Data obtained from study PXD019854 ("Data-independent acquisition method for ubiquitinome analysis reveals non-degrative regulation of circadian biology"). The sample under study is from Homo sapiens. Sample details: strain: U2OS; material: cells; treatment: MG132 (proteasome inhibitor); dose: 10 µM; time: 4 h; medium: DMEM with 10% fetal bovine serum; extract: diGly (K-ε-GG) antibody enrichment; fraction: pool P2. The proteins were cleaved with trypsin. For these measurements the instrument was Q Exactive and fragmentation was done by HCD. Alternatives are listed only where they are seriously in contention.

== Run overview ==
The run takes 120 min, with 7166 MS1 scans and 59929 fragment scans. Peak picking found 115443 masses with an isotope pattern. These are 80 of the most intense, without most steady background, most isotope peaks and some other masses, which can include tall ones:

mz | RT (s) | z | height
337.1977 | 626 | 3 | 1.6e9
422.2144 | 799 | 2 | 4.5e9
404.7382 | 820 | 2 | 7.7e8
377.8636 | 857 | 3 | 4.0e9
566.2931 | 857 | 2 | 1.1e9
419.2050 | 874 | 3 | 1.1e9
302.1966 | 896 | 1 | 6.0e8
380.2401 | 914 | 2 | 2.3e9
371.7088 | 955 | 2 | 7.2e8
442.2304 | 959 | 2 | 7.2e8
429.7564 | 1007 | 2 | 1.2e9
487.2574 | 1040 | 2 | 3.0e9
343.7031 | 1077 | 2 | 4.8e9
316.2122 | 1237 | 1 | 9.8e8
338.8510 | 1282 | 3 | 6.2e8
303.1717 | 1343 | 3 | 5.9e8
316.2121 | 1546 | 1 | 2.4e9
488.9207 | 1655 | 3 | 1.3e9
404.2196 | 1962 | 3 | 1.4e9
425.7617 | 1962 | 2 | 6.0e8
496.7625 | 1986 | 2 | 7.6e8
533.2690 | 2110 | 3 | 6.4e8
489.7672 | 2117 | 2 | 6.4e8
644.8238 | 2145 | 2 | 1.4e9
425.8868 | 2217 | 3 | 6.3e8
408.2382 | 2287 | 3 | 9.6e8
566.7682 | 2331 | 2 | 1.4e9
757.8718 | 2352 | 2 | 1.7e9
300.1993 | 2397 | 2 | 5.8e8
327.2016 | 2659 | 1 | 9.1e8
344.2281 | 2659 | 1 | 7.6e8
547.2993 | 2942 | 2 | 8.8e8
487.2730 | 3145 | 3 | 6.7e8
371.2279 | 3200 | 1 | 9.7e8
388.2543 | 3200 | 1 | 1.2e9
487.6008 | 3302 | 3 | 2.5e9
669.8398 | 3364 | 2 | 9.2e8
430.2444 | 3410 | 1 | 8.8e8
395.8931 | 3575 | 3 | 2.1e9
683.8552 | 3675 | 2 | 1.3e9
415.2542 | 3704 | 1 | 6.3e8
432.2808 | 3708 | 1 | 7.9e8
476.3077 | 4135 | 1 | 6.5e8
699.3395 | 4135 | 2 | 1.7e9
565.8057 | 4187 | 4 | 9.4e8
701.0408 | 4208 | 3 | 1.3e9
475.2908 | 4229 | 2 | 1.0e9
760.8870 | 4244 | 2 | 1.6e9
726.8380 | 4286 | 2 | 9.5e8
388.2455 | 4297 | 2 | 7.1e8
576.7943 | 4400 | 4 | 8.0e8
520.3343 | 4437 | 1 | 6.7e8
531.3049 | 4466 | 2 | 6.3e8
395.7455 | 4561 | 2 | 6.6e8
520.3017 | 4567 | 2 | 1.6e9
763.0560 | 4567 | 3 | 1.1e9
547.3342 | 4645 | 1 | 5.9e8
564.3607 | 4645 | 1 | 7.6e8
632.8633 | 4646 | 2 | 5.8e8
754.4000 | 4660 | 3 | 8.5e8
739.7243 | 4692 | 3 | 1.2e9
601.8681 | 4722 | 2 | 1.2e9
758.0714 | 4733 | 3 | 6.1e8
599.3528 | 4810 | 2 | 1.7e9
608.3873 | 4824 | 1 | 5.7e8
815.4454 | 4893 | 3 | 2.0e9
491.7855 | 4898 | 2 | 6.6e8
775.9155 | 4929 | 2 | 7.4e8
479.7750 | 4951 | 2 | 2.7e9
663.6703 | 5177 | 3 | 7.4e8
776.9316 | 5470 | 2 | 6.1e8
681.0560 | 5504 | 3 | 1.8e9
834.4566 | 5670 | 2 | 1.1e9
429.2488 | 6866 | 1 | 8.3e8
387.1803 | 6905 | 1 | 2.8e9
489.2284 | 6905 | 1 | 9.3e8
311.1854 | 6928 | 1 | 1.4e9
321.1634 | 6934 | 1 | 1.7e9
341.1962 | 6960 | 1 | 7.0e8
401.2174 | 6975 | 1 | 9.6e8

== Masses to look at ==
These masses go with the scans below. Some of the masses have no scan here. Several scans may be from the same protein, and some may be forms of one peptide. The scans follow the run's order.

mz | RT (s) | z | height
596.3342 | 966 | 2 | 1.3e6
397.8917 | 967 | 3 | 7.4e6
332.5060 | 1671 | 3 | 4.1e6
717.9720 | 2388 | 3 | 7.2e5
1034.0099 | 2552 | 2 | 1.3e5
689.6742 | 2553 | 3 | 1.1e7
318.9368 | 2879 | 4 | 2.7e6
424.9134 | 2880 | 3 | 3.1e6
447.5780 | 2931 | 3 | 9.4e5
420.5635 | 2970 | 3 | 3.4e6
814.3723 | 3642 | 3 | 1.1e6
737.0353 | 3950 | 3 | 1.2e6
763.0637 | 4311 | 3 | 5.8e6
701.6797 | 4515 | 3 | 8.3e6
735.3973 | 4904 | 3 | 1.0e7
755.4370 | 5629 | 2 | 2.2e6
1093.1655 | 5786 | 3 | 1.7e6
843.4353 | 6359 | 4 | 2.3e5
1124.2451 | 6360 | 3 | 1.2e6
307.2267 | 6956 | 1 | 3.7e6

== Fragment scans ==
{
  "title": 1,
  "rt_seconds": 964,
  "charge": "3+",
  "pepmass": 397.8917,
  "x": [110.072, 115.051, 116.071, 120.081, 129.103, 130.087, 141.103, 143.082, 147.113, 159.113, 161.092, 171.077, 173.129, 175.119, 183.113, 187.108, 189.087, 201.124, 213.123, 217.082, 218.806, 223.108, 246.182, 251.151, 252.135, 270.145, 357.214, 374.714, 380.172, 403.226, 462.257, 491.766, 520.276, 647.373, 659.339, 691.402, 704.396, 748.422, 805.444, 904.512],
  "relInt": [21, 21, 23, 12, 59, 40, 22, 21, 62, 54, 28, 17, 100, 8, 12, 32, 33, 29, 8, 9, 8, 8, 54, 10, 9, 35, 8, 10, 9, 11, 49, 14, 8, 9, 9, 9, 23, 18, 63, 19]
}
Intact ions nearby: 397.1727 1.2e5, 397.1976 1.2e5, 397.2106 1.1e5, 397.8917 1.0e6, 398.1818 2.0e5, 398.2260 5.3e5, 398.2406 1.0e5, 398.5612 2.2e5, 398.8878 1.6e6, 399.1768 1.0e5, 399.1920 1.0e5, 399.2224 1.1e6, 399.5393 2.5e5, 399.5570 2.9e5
Proposed sequence: VSTVTK[GG]SEVK, probability 99%
Protein: Armadillo repeat-containing X-linked protein 5 (ARMCX5, Q6P1M9)
Matched peaks: 147.113 [y1+], 246.182 [y2+], 462.257 [y4+], 704.396 [y5+], 805.444 [y6+], 403.226 [y6++], 904.512 [y7+], 187.108 [b2+], 129.103 [y1-H2O+], 130.087 [y1-NH3+], 357.214 [y3-H2O+], 270.145 [b3-H2O+], 159.113 [a2+], 161.092 [internal ST-CO], 171.077 [internal ST-H2O], 173.129 [internal TV-CO], 183.113 [internal TV-H2O], 189.087 [internal ST], 201.124 [internal TV], 217.082 [internal SE]

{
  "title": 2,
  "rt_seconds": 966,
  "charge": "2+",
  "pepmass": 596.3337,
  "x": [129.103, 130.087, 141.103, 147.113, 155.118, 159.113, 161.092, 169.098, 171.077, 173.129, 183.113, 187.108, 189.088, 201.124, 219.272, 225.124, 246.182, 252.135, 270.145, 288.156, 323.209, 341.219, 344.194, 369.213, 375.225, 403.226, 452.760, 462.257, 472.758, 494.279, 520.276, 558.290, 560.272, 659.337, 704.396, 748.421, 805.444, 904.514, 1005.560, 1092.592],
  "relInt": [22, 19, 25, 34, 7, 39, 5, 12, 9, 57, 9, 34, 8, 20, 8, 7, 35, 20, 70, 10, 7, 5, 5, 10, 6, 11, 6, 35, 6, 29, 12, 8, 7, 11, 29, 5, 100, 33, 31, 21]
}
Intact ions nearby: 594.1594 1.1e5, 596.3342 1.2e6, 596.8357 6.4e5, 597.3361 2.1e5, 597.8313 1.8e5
Same neutral mass as scan 1, in a different charge state and at about the same time. The peaks in common include scan 1's b2+, y1+, y2+, y4+, y5+, y6+, y6++ and y7+.
Proposed sequence: VSTVTK[GG]SEVK, probability 99%
Protein: Armadillo repeat-containing X-linked protein 5 (ARMCX5, Q6P1M9)
Matched peaks: 147.113 [y1+], 246.182 [y2+], 375.225 [y3+], 462.257 [y4+], 704.396 [y5+], 805.444 [y6+], 403.226 [y6++], 904.514 [y7+], 452.760 [y7++], 1005.560 [y8+], 1092.592 [y9+], 187.108 [b2+], 288.156 [b3+], 129.103 [y1-H2O+], 130.087 [y1-NH3+], 494.279 [y8-H2O++], 169.098 [b2-H2O+], 270.145 [b3-H2O+], 369.213 [b4-H2O+], 159.113 [a2+], 161.092 [internal ST-CO], 171.077 [internal ST-H2O], 173.129 [internal TV-CO], 183.113 [internal TV-H2O], 189.088 [internal ST], 201.124 [internal TV], 344.194 [internal TK[GG]], 558.290 [internal K[GG]SEV], 560.272 [internal TK[GG]SE]

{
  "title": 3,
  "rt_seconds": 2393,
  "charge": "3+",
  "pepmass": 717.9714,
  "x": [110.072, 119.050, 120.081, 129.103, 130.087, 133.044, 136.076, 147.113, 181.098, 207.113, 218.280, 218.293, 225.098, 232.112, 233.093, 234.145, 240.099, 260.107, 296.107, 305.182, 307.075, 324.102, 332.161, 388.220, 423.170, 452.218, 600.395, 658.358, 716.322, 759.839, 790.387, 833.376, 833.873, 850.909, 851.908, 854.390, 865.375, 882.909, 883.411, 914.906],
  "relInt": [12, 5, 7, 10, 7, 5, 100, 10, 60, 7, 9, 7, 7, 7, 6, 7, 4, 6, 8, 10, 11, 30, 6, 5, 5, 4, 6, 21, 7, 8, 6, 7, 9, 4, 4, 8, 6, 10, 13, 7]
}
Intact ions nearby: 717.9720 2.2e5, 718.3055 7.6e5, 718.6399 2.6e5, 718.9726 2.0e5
Proposed sequence: YC[Carbamidomethyl]VFSHDEM[Oxidation]IC[Carbamidomethyl]K[GG]M[Oxidation]ASK, probability 90%
Protein: Lysine-specific demethylase 5B (KDM5B, Q9UGL1)
Matched peaks: 147.113 [y1+], 234.145 [y2+], 305.182 [y3+], 452.218 [y4+], 854.390 [y6+], 865.375 [y13++], 914.906 [y14++], 324.102 [b2+], 423.170 [b3+], 129.103 [y1-H2O+], 130.087 [y1-NH3+], 388.220 [y4-CH4SO+], 790.387 [y6-CH4SO+], 833.376 [y13-CH4SO++], 882.909 [y14-CH4SO++], 296.107 [a2+], 225.098 [internal SH], 232.112 [internal C[Carbamidomethyl]V-CO], 260.107 [internal C[Carbamidomethyl]V], 110.072 [imm(H)], 120.081 [imm(F)], 133.044 [imm(C(cam))], 136.076 [imm(Y)], 833.873 [y13-CH4SO++ iso1], 883.411 [y14-CH4SO++ iso1]

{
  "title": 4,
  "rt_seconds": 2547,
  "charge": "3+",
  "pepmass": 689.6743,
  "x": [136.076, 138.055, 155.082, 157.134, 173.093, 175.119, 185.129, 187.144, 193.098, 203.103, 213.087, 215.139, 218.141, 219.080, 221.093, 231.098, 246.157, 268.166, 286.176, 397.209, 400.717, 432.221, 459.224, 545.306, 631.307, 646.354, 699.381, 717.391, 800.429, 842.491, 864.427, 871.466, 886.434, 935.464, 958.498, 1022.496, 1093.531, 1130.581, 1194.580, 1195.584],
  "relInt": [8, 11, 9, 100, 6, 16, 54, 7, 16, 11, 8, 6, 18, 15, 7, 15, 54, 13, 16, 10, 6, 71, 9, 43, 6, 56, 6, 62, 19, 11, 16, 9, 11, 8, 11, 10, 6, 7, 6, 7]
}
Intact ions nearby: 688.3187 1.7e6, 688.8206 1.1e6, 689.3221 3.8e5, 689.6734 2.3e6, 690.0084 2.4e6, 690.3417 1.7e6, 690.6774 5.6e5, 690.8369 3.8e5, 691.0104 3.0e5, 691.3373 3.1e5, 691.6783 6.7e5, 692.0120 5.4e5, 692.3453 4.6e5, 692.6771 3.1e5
Proposed sequence: ALTESK[GG]ETASAM[Oxidation]ATLGEAR, probability 99%
Protein: Lysine-specific demethylase 5B (KDM5B, Q9UGL1)
Matched peaks: 175.119 [y1+], 246.157 [y2+], 432.221 [y4+], 545.306 [y5+], 646.354 [y6+], 717.391 [y7+], 864.427 [y8+], 935.464 [y9+], 1022.496 [y10+], 1093.531 [y11+], 1194.580 [y12+], 185.129 [b2+], 286.176 [b3+], 699.381 [y7-H2O+], 800.429 [y8-CH4SO+], 871.466 [y9-CH4SO+], 958.498 [y10-CH4SO+], 1130.581 [y12-CH4SO+], 268.166 [b3-H2O+], 397.209 [b4-H2O+], 157.134 [a2+], 155.082 [internal TA-H2O], 173.093 [internal TA], 187.144 [internal LT-CO], 203.103 [internal TE-CO], 213.087 [internal TE-H2O], 215.139 [internal LT], 219.080 [internal AM[Oxidation]], 231.098 [internal TE], 459.224 [internal ESK[GG]], 1195.584 [y12+ iso1]

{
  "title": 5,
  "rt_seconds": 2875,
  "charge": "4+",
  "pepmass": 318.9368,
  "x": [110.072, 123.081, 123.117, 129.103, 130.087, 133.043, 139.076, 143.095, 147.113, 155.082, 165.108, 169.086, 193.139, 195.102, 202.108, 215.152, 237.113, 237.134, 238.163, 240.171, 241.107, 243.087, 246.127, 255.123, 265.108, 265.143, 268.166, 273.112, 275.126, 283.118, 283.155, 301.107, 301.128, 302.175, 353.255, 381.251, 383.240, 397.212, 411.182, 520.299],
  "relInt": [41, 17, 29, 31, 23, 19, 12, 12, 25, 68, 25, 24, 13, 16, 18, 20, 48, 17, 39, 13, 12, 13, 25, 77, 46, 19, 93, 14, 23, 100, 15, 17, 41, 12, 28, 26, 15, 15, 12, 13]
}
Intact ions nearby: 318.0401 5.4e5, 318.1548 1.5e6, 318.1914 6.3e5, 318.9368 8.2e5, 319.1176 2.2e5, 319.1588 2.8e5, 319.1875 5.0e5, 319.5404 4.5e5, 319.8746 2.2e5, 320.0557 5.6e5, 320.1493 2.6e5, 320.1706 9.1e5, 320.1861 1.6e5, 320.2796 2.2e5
Proposed sequence: PGLLVC[Carbamidomethyl]LHHVK, probability 99%
Protein: Lysine-specific demethylase 5B (KDM5B, Q9UGL1)
Matched peaks: 147.113 [y1+], 383.240 [y3+], 520.299 [y4+], 397.212 [y6++], 265.143 [y6+++], 155.082 [b2+], 268.166 [b3+], 381.251 [b4+], 129.103 [y1-H2O+], 130.087 [y1-NH3+], 240.171 [a3+], 353.255 [a4+], 411.182 [internal C[Carbamidomethyl]LH], 110.072 [imm(H)], 133.043 [imm(C(cam))]

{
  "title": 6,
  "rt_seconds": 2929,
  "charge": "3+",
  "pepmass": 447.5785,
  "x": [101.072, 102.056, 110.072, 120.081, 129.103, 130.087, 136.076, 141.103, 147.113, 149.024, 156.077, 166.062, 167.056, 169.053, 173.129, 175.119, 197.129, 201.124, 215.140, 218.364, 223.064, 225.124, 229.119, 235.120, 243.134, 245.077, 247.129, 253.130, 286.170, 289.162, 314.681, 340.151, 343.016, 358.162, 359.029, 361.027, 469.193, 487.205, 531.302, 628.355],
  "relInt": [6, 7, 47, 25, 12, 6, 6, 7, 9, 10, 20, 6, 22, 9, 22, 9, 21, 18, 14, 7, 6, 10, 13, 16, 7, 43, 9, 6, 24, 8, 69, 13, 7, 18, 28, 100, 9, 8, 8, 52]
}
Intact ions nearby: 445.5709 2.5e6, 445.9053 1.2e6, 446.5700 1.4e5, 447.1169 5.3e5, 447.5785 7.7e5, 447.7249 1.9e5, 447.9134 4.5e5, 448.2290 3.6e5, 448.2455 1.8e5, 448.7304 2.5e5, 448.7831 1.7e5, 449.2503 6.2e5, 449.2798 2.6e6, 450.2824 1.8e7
Proposed sequence: EIDELIPK[GG]NR, probability 98%
Protein: Ankyrin repeat domain-containing protein 17 (ANKRD17, O75179)
Matched peaks: 175.119 [y1+], 289.162 [y2+], 531.302 [y3+], 628.355 [y4+], 314.681 [y4++], 243.134 [b2+], 358.162 [b3+], 487.205 [b4+], 225.124 [b2-H2O+], 340.151 [b3-H2O+], 469.193 [b4-H2O+], 102.056 [a1+], 215.140 [a2+]

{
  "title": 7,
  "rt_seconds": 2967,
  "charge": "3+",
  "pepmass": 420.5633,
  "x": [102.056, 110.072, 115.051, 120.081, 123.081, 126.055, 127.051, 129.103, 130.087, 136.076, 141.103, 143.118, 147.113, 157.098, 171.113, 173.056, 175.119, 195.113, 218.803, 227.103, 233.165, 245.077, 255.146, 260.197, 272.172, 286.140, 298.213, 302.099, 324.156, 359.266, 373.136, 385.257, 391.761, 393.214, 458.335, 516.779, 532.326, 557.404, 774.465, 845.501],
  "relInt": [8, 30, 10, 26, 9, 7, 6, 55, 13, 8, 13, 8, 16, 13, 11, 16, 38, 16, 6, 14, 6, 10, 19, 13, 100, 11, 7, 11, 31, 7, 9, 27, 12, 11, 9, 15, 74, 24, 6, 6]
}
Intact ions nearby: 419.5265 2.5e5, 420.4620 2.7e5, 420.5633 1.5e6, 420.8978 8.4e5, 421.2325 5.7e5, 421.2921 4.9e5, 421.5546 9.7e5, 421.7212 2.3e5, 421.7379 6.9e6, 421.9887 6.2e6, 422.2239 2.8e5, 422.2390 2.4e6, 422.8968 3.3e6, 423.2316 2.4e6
Proposed sequence: LGDEAK[GG]FIPR, probability 99%
Protein: Ras and EF-hand domain-containing protein (RASEF, Q8IZ41)
Matched peaks: 175.119 [y1+], 272.172 [y2+], 385.257 [y3+], 532.326 [y4+], 774.465 [y5+], 845.501 [y6+], 171.113 [b2+], 286.140 [b3+], 255.146 [y2-NH3+], 143.118 [a2+], 173.056 [internal GD], 245.077 [internal DE], 302.099 [internal GDE], 373.136 [internal GDEA], 102.056 [imm(E)], 120.081 [imm(F)]

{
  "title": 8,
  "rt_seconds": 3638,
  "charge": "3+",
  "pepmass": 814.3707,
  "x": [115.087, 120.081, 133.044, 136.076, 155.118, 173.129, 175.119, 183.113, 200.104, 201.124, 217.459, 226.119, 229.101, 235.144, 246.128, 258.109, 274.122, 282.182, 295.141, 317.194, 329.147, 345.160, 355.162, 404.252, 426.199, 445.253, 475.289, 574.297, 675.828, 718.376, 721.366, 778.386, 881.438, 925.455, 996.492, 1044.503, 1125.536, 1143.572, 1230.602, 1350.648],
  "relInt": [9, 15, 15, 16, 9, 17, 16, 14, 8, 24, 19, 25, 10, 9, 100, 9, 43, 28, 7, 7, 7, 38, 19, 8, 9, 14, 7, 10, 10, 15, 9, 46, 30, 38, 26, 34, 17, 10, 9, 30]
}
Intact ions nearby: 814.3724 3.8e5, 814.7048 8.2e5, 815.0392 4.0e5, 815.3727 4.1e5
Proposed sequence: C[Carbamidomethyl]LAQEC[Carbamidomethyl]SK[GG]PQEAFGFEQAAR, probability 99%
Protein: Lysine-specific demethylase 5B (KDM5B, Q9UGL1)
Matched peaks: 175.119 [y1+], 317.194 [y3+], 445.253 [y4+], 574.297 [y5+], 721.366 [y6+], 778.386 [y7+], 925.455 [y8+], 996.492 [y9+], 1125.536 [y10+], 1350.648 [y12+], 675.828 [y12++], 274.122 [b2+], 345.160 [b3+], 133.044 [a1+], 246.128 [a2+], 200.104 [internal AQ], 226.119 [internal PQ], 258.109 [internal QE], 329.147 [internal AQE], 355.162 [internal PQE], 426.199 [internal PQEA], 120.081 [imm(F)]

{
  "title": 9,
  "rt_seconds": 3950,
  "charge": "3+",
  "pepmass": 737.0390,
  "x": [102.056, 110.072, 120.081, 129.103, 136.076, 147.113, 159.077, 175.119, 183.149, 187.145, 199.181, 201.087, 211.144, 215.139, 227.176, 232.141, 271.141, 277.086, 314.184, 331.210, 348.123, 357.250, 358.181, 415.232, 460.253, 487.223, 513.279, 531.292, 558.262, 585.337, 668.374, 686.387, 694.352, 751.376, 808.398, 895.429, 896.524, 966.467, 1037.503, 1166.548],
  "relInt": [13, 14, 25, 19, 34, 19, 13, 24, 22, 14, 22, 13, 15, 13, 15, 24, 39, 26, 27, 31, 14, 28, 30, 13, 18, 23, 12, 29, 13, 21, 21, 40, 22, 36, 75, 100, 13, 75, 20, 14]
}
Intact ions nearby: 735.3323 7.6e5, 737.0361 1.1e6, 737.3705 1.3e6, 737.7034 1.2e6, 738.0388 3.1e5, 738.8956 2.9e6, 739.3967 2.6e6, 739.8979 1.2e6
Proposed sequence: AK[GG]TGLTPLM[Oxidation]EAASGGYAEVGR, probability 99%
Protein: Ankyrin repeat domain-containing protein 17 (ANKRD17, O75179) (or a close relative)
Matched peaks: 175.119 [y1+], 232.141 [y2+], 331.210 [y3+], 460.253 [y4+], 531.292 [y5+], 694.352 [y6+], 751.376 [y7+], 808.398 [y8+], 895.429 [y9+], 966.467 [y10+], 1037.503 [y11+], 1166.548 [y12+], 314.184 [b2+], 415.232 [b3+], 585.337 [b5+], 686.387 [b6+], 896.524 [b8+], 513.279 [y5-H2O+], 668.374 [b6-H2O+], 159.077 [internal TG], 183.149 [internal PL-CO], 187.145 [internal LT-CO], 201.087 [internal EA], 211.144 [internal PL], 215.139 [internal LT], 277.086 [internal M[Oxidation]E], 348.123 [internal M[Oxidation]EA], 358.181 [internal PLM[Oxidation]], 487.223 [internal PLM[Oxidation]E], 558.262 [internal PLM[Oxidation]EA], 102.056 [imm(E)], 136.076 [imm(Y)]

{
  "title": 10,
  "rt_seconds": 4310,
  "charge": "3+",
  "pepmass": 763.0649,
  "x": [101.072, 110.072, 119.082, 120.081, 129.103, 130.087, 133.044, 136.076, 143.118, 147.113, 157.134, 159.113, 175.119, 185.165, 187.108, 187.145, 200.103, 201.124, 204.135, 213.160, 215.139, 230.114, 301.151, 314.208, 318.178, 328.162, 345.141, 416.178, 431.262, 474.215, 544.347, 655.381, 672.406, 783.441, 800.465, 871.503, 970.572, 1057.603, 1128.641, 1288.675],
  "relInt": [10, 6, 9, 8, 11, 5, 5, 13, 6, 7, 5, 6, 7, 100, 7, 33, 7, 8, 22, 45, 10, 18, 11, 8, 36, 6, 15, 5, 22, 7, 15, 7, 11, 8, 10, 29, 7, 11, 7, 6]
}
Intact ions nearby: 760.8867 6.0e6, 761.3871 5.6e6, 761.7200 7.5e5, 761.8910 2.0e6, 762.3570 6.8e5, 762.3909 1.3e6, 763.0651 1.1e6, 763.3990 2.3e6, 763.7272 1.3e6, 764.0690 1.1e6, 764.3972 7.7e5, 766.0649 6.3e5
Proposed sequence: LVTQDAEK[GG]C[Carbamidomethyl]ASVAQQLLNGK, probability 99%
Protein: Lysine-specific demethylase 5B (KDM5B, Q9UGL1)
Matched peaks: 147.113 [y1+], 204.135 [y2+], 318.178 [y3+], 431.262 [y4+], 544.347 [y5+], 672.406 [y6+], 800.465 [y7+], 871.503 [y8+], 970.572 [y9+], 1057.603 [y10+], 1128.641 [y11+], 1288.675 [y12+], 213.160 [b2+], 314.208 [b3+], 129.103 [y1-H2O+], 130.087 [y1-NH3+], 187.108 [y2-NH3+], 301.151 [y3-NH3+], 655.381 [y6-NH3+], 783.441 [y7-NH3+], 185.165 [a2+], 200.103 [internal AQ], 201.124 [internal VT], 230.114 [internal TQ], 328.162 [internal AQQ], 345.141 [internal TQD], 416.178 [internal TQDA], 474.215 [internal K[GG]C[Carbamidomethyl]A], 101.072 [imm(Q)], 133.044 [imm(C(cam))]

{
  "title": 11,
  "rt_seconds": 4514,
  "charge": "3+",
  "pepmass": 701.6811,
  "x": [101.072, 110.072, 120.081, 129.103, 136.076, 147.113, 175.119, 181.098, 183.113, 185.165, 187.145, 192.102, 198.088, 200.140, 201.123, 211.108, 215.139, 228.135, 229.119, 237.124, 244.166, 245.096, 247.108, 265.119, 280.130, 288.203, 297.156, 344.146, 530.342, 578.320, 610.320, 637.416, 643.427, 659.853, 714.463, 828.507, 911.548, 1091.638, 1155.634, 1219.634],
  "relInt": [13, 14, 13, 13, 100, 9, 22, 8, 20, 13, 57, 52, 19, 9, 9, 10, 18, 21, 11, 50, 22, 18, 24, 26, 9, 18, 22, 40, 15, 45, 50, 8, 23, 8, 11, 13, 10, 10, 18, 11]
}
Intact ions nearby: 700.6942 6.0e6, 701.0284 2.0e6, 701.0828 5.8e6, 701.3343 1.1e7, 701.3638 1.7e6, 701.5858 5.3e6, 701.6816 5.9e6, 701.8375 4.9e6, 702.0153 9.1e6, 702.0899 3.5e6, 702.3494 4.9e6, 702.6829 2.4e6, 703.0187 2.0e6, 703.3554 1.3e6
Proposed sequence: YTLDDLYPM[Oxidation]M[Oxidation]NALK[GG]LR, probability 99%
Protein: Lysine-specific demethylase 5B (KDM5B, Q9UGL1)
Matched peaks: 175.119 [y1+], 288.203 [y2+], 530.342 [y3+], 643.427 [y4+], 714.463 [y5+], 828.507 [y6+], 1219.634 [y9+], 610.320 [y9++], 265.119 [b2+], 911.548 [y7-CH4SO+], 1155.634 [y9-CH4SO+], 578.320 [y9-CH4SO++], 247.108 [b2-H2O+], 237.124 [a2+], 187.145 [internal TL-CO], 201.123 [internal LD-CO], 215.139 [internal TL], 229.119 [internal LD], 245.096 [internal PM[Oxidation]], 344.146 [internal LDD], 136.076 [imm(Y)]

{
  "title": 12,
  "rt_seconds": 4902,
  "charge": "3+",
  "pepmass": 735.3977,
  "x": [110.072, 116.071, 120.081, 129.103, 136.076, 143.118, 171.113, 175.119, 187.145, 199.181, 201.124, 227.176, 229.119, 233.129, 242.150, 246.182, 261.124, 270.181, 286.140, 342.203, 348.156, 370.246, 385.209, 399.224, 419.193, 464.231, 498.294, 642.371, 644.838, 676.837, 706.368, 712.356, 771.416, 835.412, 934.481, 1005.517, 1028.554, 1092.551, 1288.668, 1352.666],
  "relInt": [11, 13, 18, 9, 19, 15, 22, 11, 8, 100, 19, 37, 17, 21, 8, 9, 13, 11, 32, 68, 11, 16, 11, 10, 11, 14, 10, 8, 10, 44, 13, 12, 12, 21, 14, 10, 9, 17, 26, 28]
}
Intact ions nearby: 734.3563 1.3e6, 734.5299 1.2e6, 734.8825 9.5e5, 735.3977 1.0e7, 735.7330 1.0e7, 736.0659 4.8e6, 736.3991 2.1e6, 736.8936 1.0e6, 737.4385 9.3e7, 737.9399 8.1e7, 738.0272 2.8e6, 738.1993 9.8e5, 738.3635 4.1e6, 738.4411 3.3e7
Proposed sequence: LIDLGVGLAPYSAVEK[GG]AM[Oxidation]AR, probability 99%
Protein: Lysine-specific demethylase 5B (KDM5B, Q9UGL1)
Matched peaks: 175.119 [y1+], 464.231 [y4+], 706.368 [y5+], 835.412 [y6+], 934.481 [y7+], 1005.517 [y8+], 1092.551 [y9+], 1352.666 [y11+], 676.837 [y11++], 712.356 [y12++], 227.176 [b2+], 342.203 [b3+], 642.371 [y5-CH4SO+], 771.416 [y6-CH4SO+], 1028.554 [y9-CH4SO+], 1288.668 [y11-CH4SO+], 644.838 [y11-CH4SO++], 199.181 [a2+], 143.118 [internal LG-CO], 171.113 [internal LG], 201.124 [internal ID-CO], 229.119 [internal ID], 233.129 [internal PY-CO], 242.150 [internal GLA], 261.124 [internal PY], 270.181 [internal LGV], 286.140 [internal DLG], 348.156 [internal PYS], 385.209 [internal DLGV], 399.224 [internal IDLG], 419.193 [internal APYS], 136.076 [imm(Y)]

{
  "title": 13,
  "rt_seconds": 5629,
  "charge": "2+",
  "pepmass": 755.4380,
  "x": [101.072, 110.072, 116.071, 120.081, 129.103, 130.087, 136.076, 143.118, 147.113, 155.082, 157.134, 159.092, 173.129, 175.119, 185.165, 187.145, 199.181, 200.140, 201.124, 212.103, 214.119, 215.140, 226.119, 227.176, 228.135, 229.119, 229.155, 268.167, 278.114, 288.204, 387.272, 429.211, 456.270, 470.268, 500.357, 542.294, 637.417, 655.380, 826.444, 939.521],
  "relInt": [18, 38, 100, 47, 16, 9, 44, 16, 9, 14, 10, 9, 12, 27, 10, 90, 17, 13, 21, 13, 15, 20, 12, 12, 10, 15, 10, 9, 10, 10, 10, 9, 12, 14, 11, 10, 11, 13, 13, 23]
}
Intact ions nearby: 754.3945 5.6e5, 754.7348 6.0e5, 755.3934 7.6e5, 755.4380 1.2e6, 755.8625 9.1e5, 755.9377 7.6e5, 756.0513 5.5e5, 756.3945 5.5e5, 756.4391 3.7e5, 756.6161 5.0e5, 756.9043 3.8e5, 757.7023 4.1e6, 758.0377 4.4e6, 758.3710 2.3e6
Proposed sequence: DK[GG]ALIGNILATGLP, probability 99%
Protein: Cell division control protein 6 homolog (CDC6, Q99741)
Matched peaks: 116.071 [y1+], 229.155 [y2+], 429.211 [b3+], 542.294 [b4+], 655.380 [b5+], 826.444 [b7+], 939.521 [b8+], 470.268 [b8++], 268.167 [y3-H2O+]

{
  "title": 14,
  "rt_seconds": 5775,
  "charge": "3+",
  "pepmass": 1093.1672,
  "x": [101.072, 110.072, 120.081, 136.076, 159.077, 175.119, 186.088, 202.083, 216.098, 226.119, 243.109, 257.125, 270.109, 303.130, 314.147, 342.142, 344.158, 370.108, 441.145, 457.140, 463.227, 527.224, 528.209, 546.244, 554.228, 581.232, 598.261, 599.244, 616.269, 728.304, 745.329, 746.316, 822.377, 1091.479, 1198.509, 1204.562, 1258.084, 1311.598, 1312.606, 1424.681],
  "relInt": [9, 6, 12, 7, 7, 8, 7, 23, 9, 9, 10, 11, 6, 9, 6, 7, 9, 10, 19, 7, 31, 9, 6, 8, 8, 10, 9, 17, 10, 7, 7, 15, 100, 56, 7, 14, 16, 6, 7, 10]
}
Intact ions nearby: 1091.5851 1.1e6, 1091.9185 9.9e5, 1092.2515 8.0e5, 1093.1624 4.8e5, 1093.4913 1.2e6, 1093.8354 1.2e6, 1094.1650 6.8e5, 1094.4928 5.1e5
Proposed sequence: unknown

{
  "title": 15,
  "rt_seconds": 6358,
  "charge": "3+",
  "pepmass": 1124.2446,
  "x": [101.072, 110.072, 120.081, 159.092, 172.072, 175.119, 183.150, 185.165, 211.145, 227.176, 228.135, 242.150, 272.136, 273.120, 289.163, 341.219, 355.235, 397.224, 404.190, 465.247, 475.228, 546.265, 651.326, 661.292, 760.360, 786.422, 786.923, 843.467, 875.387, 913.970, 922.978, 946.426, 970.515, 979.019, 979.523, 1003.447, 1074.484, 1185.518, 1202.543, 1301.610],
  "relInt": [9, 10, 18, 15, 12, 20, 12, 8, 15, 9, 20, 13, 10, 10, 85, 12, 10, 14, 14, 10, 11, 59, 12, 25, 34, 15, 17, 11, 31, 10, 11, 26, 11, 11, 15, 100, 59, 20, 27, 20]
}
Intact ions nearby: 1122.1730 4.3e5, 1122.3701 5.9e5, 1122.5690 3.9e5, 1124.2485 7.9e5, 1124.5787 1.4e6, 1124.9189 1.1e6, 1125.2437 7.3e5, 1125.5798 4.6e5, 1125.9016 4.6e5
Proposed sequence: GNTPLWLAANGGHLDVVQLLVQAGADVDAADNR, probability 99%
Protein: Ankyrin repeat domain-containing protein 17 (ANKRD17, O75179)
Matched peaks: 175.119 [y1+], 289.163 [y2+], 404.190 [y3+], 475.228 [y4+], 546.265 [y5+], 661.292 [y6+], 760.360 [y7+], 875.387 [y8+], 946.426 [y9+], 1003.447 [y10+], 1074.484 [y11+], 1202.543 [y12+], 1301.610 [y13+], 172.072 [b2+], 273.120 [b3+], 979.019 [b19++], 272.136 [y2-NH3+], 1185.518 [y12-NH3+], 465.247 [b5-H2O+], 651.326 [b6-H2O+], 913.970 [b18-NH3++], 970.515 [b19-NH3++], 183.150 [internal PL-CO], 211.145 [internal PL], 227.176 [internal LL], 228.135 [internal VQ], 242.150 [internal QL], 341.219 [internal VQL], 355.235 [internal QLL], 397.224 [internal PLW], 101.072 [imm(Q)], 110.072 [imm(H)], 159.092 [imm(W)], 979.523 [b19++ iso1]

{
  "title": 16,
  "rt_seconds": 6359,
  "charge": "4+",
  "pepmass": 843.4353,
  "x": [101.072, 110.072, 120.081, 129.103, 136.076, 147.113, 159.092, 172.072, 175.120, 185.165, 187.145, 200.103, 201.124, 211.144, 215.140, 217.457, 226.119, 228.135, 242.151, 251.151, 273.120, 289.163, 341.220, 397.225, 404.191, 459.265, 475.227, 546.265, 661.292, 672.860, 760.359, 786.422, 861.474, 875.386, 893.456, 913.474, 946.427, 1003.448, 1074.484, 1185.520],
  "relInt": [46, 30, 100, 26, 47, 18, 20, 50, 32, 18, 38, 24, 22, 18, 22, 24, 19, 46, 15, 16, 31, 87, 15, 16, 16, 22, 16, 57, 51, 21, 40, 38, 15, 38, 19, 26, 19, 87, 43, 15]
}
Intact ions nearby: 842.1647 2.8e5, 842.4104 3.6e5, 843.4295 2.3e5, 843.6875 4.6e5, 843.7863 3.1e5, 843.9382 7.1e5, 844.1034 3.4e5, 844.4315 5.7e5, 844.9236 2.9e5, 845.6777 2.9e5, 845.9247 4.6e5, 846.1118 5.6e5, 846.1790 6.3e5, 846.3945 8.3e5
The same neutral mass as scan 15, in a different charge state and at about the same time. Recurring here: scan 15's y4+, y5+, y6+, y7+, y8+, y9+, y10+ and y11+.
Proposed sequence: GNTPLWLAANGGHLDVVQLLVQAGADVDAADNR, probability 90%
Protein: Ankyrin repeat domain-containing protein 17 (ANKRD17, O75179)
Matched peaks: 175.120 [y1+], 289.163 [y2+], 404.191 [y3+], 475.227 [y4+], 546.265 [y5+], 661.292 [y6+], 760.359 [y7+], 875.386 [y8+], 946.427 [y9+], 1003.448 [y10+], 1074.484 [y11+], 172.072 [b2+], 273.120 [b3+], 1185.520 [y12-NH3+], 913.474 [b18-H2O++], 200.103 [internal QA], 211.144 [internal PL], 228.135 [internal VQ], 242.151 [internal QL], 251.151 [internal HL], 341.220 [internal VQL], 397.225 [internal PLW], 101.072 [imm(Q)], 110.072 [imm(H)], 159.092 [imm(W)]

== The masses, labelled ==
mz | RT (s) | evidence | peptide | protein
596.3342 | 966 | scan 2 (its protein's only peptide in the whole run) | VSTVTK[GG]SEVK | ARMCX5 (rests on one peptide)
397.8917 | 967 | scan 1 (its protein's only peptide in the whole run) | VSTVTK[GG]SEVK | ARMCX5 (rests on one peptide)
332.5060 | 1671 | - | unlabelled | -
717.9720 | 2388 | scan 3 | YC[Carbamidomethyl]VFSHDEM[Oxidation]IC[Carbamidomethyl]K[GG]M[Oxidation]ASK | KDM5B
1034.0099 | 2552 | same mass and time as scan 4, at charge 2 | ALTESK[GG]ETASAM[Oxidation]ATLGEAR | KDM5B
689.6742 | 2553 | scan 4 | ALTESK[GG]ETASAM[Oxidation]ATLGEAR | KDM5B
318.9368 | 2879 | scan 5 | PGLLVC[Carbamidomethyl]LHHVK | KDM5B
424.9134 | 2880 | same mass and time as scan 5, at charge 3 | PGLLVC[Carbamidomethyl]LHHVK | KDM5B
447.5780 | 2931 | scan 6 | EIDELIPK[GG]NR | ANKRD17
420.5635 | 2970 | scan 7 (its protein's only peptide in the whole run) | LGDEAK[GG]FIPR | RASEF (rests on one peptide)
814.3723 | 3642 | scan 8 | C[Carbamidomethyl]LAQEC[Carbamidomethyl]SK[GG]PQEAFGFEQAAR | KDM5B
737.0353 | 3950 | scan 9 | AK[GG]TGLTPLM[Oxidation]EAASGGYAEVGR | ANKRD17 (or a close relative)
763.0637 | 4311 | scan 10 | LVTQDAEK[GG]C[Carbamidomethyl]ASVAQQLLNGK | KDM5B
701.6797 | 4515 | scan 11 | YTLDDLYPM[Oxidation]M[Oxidation]NALK[GG]LR | KDM5B
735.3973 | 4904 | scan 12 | LIDLGVGLAPYSAVEK[GG]AM[Oxidation]AR | KDM5B
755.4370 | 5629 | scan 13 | DK[GG]ALIGNILATGLP | CDC6
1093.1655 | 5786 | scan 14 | unlabelled | -
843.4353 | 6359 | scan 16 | GNTPLWLAANGGHLDVVQLLVQAGADVDAADNR | ANKRD17
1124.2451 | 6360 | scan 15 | GNTPLWLAANGGHLDVVQLLVQAGADVDAADNR | ANKRD17
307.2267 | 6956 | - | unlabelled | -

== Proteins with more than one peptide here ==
- Scans 3, 4, 5, 8, 10, 11 and 12: 7 peptides of Lysine-specific demethylase 5B (KDM5B, Q9UGL1). These scans cover residues 356-375, 624-639, 710-720, 736-751, 802-821, 941-960 and 1131-1149 of its 1544 residues.
- Scans 6, 9, 15 and 16: 3 peptides of Ankyrin repeat domain-containing protein 17 (ANKRD17, O75179). These scans cover residues 1282-1302, 1353-1385 and 1799-1808 of its 2603 residues. 1 of the peptides could also come from a close relative.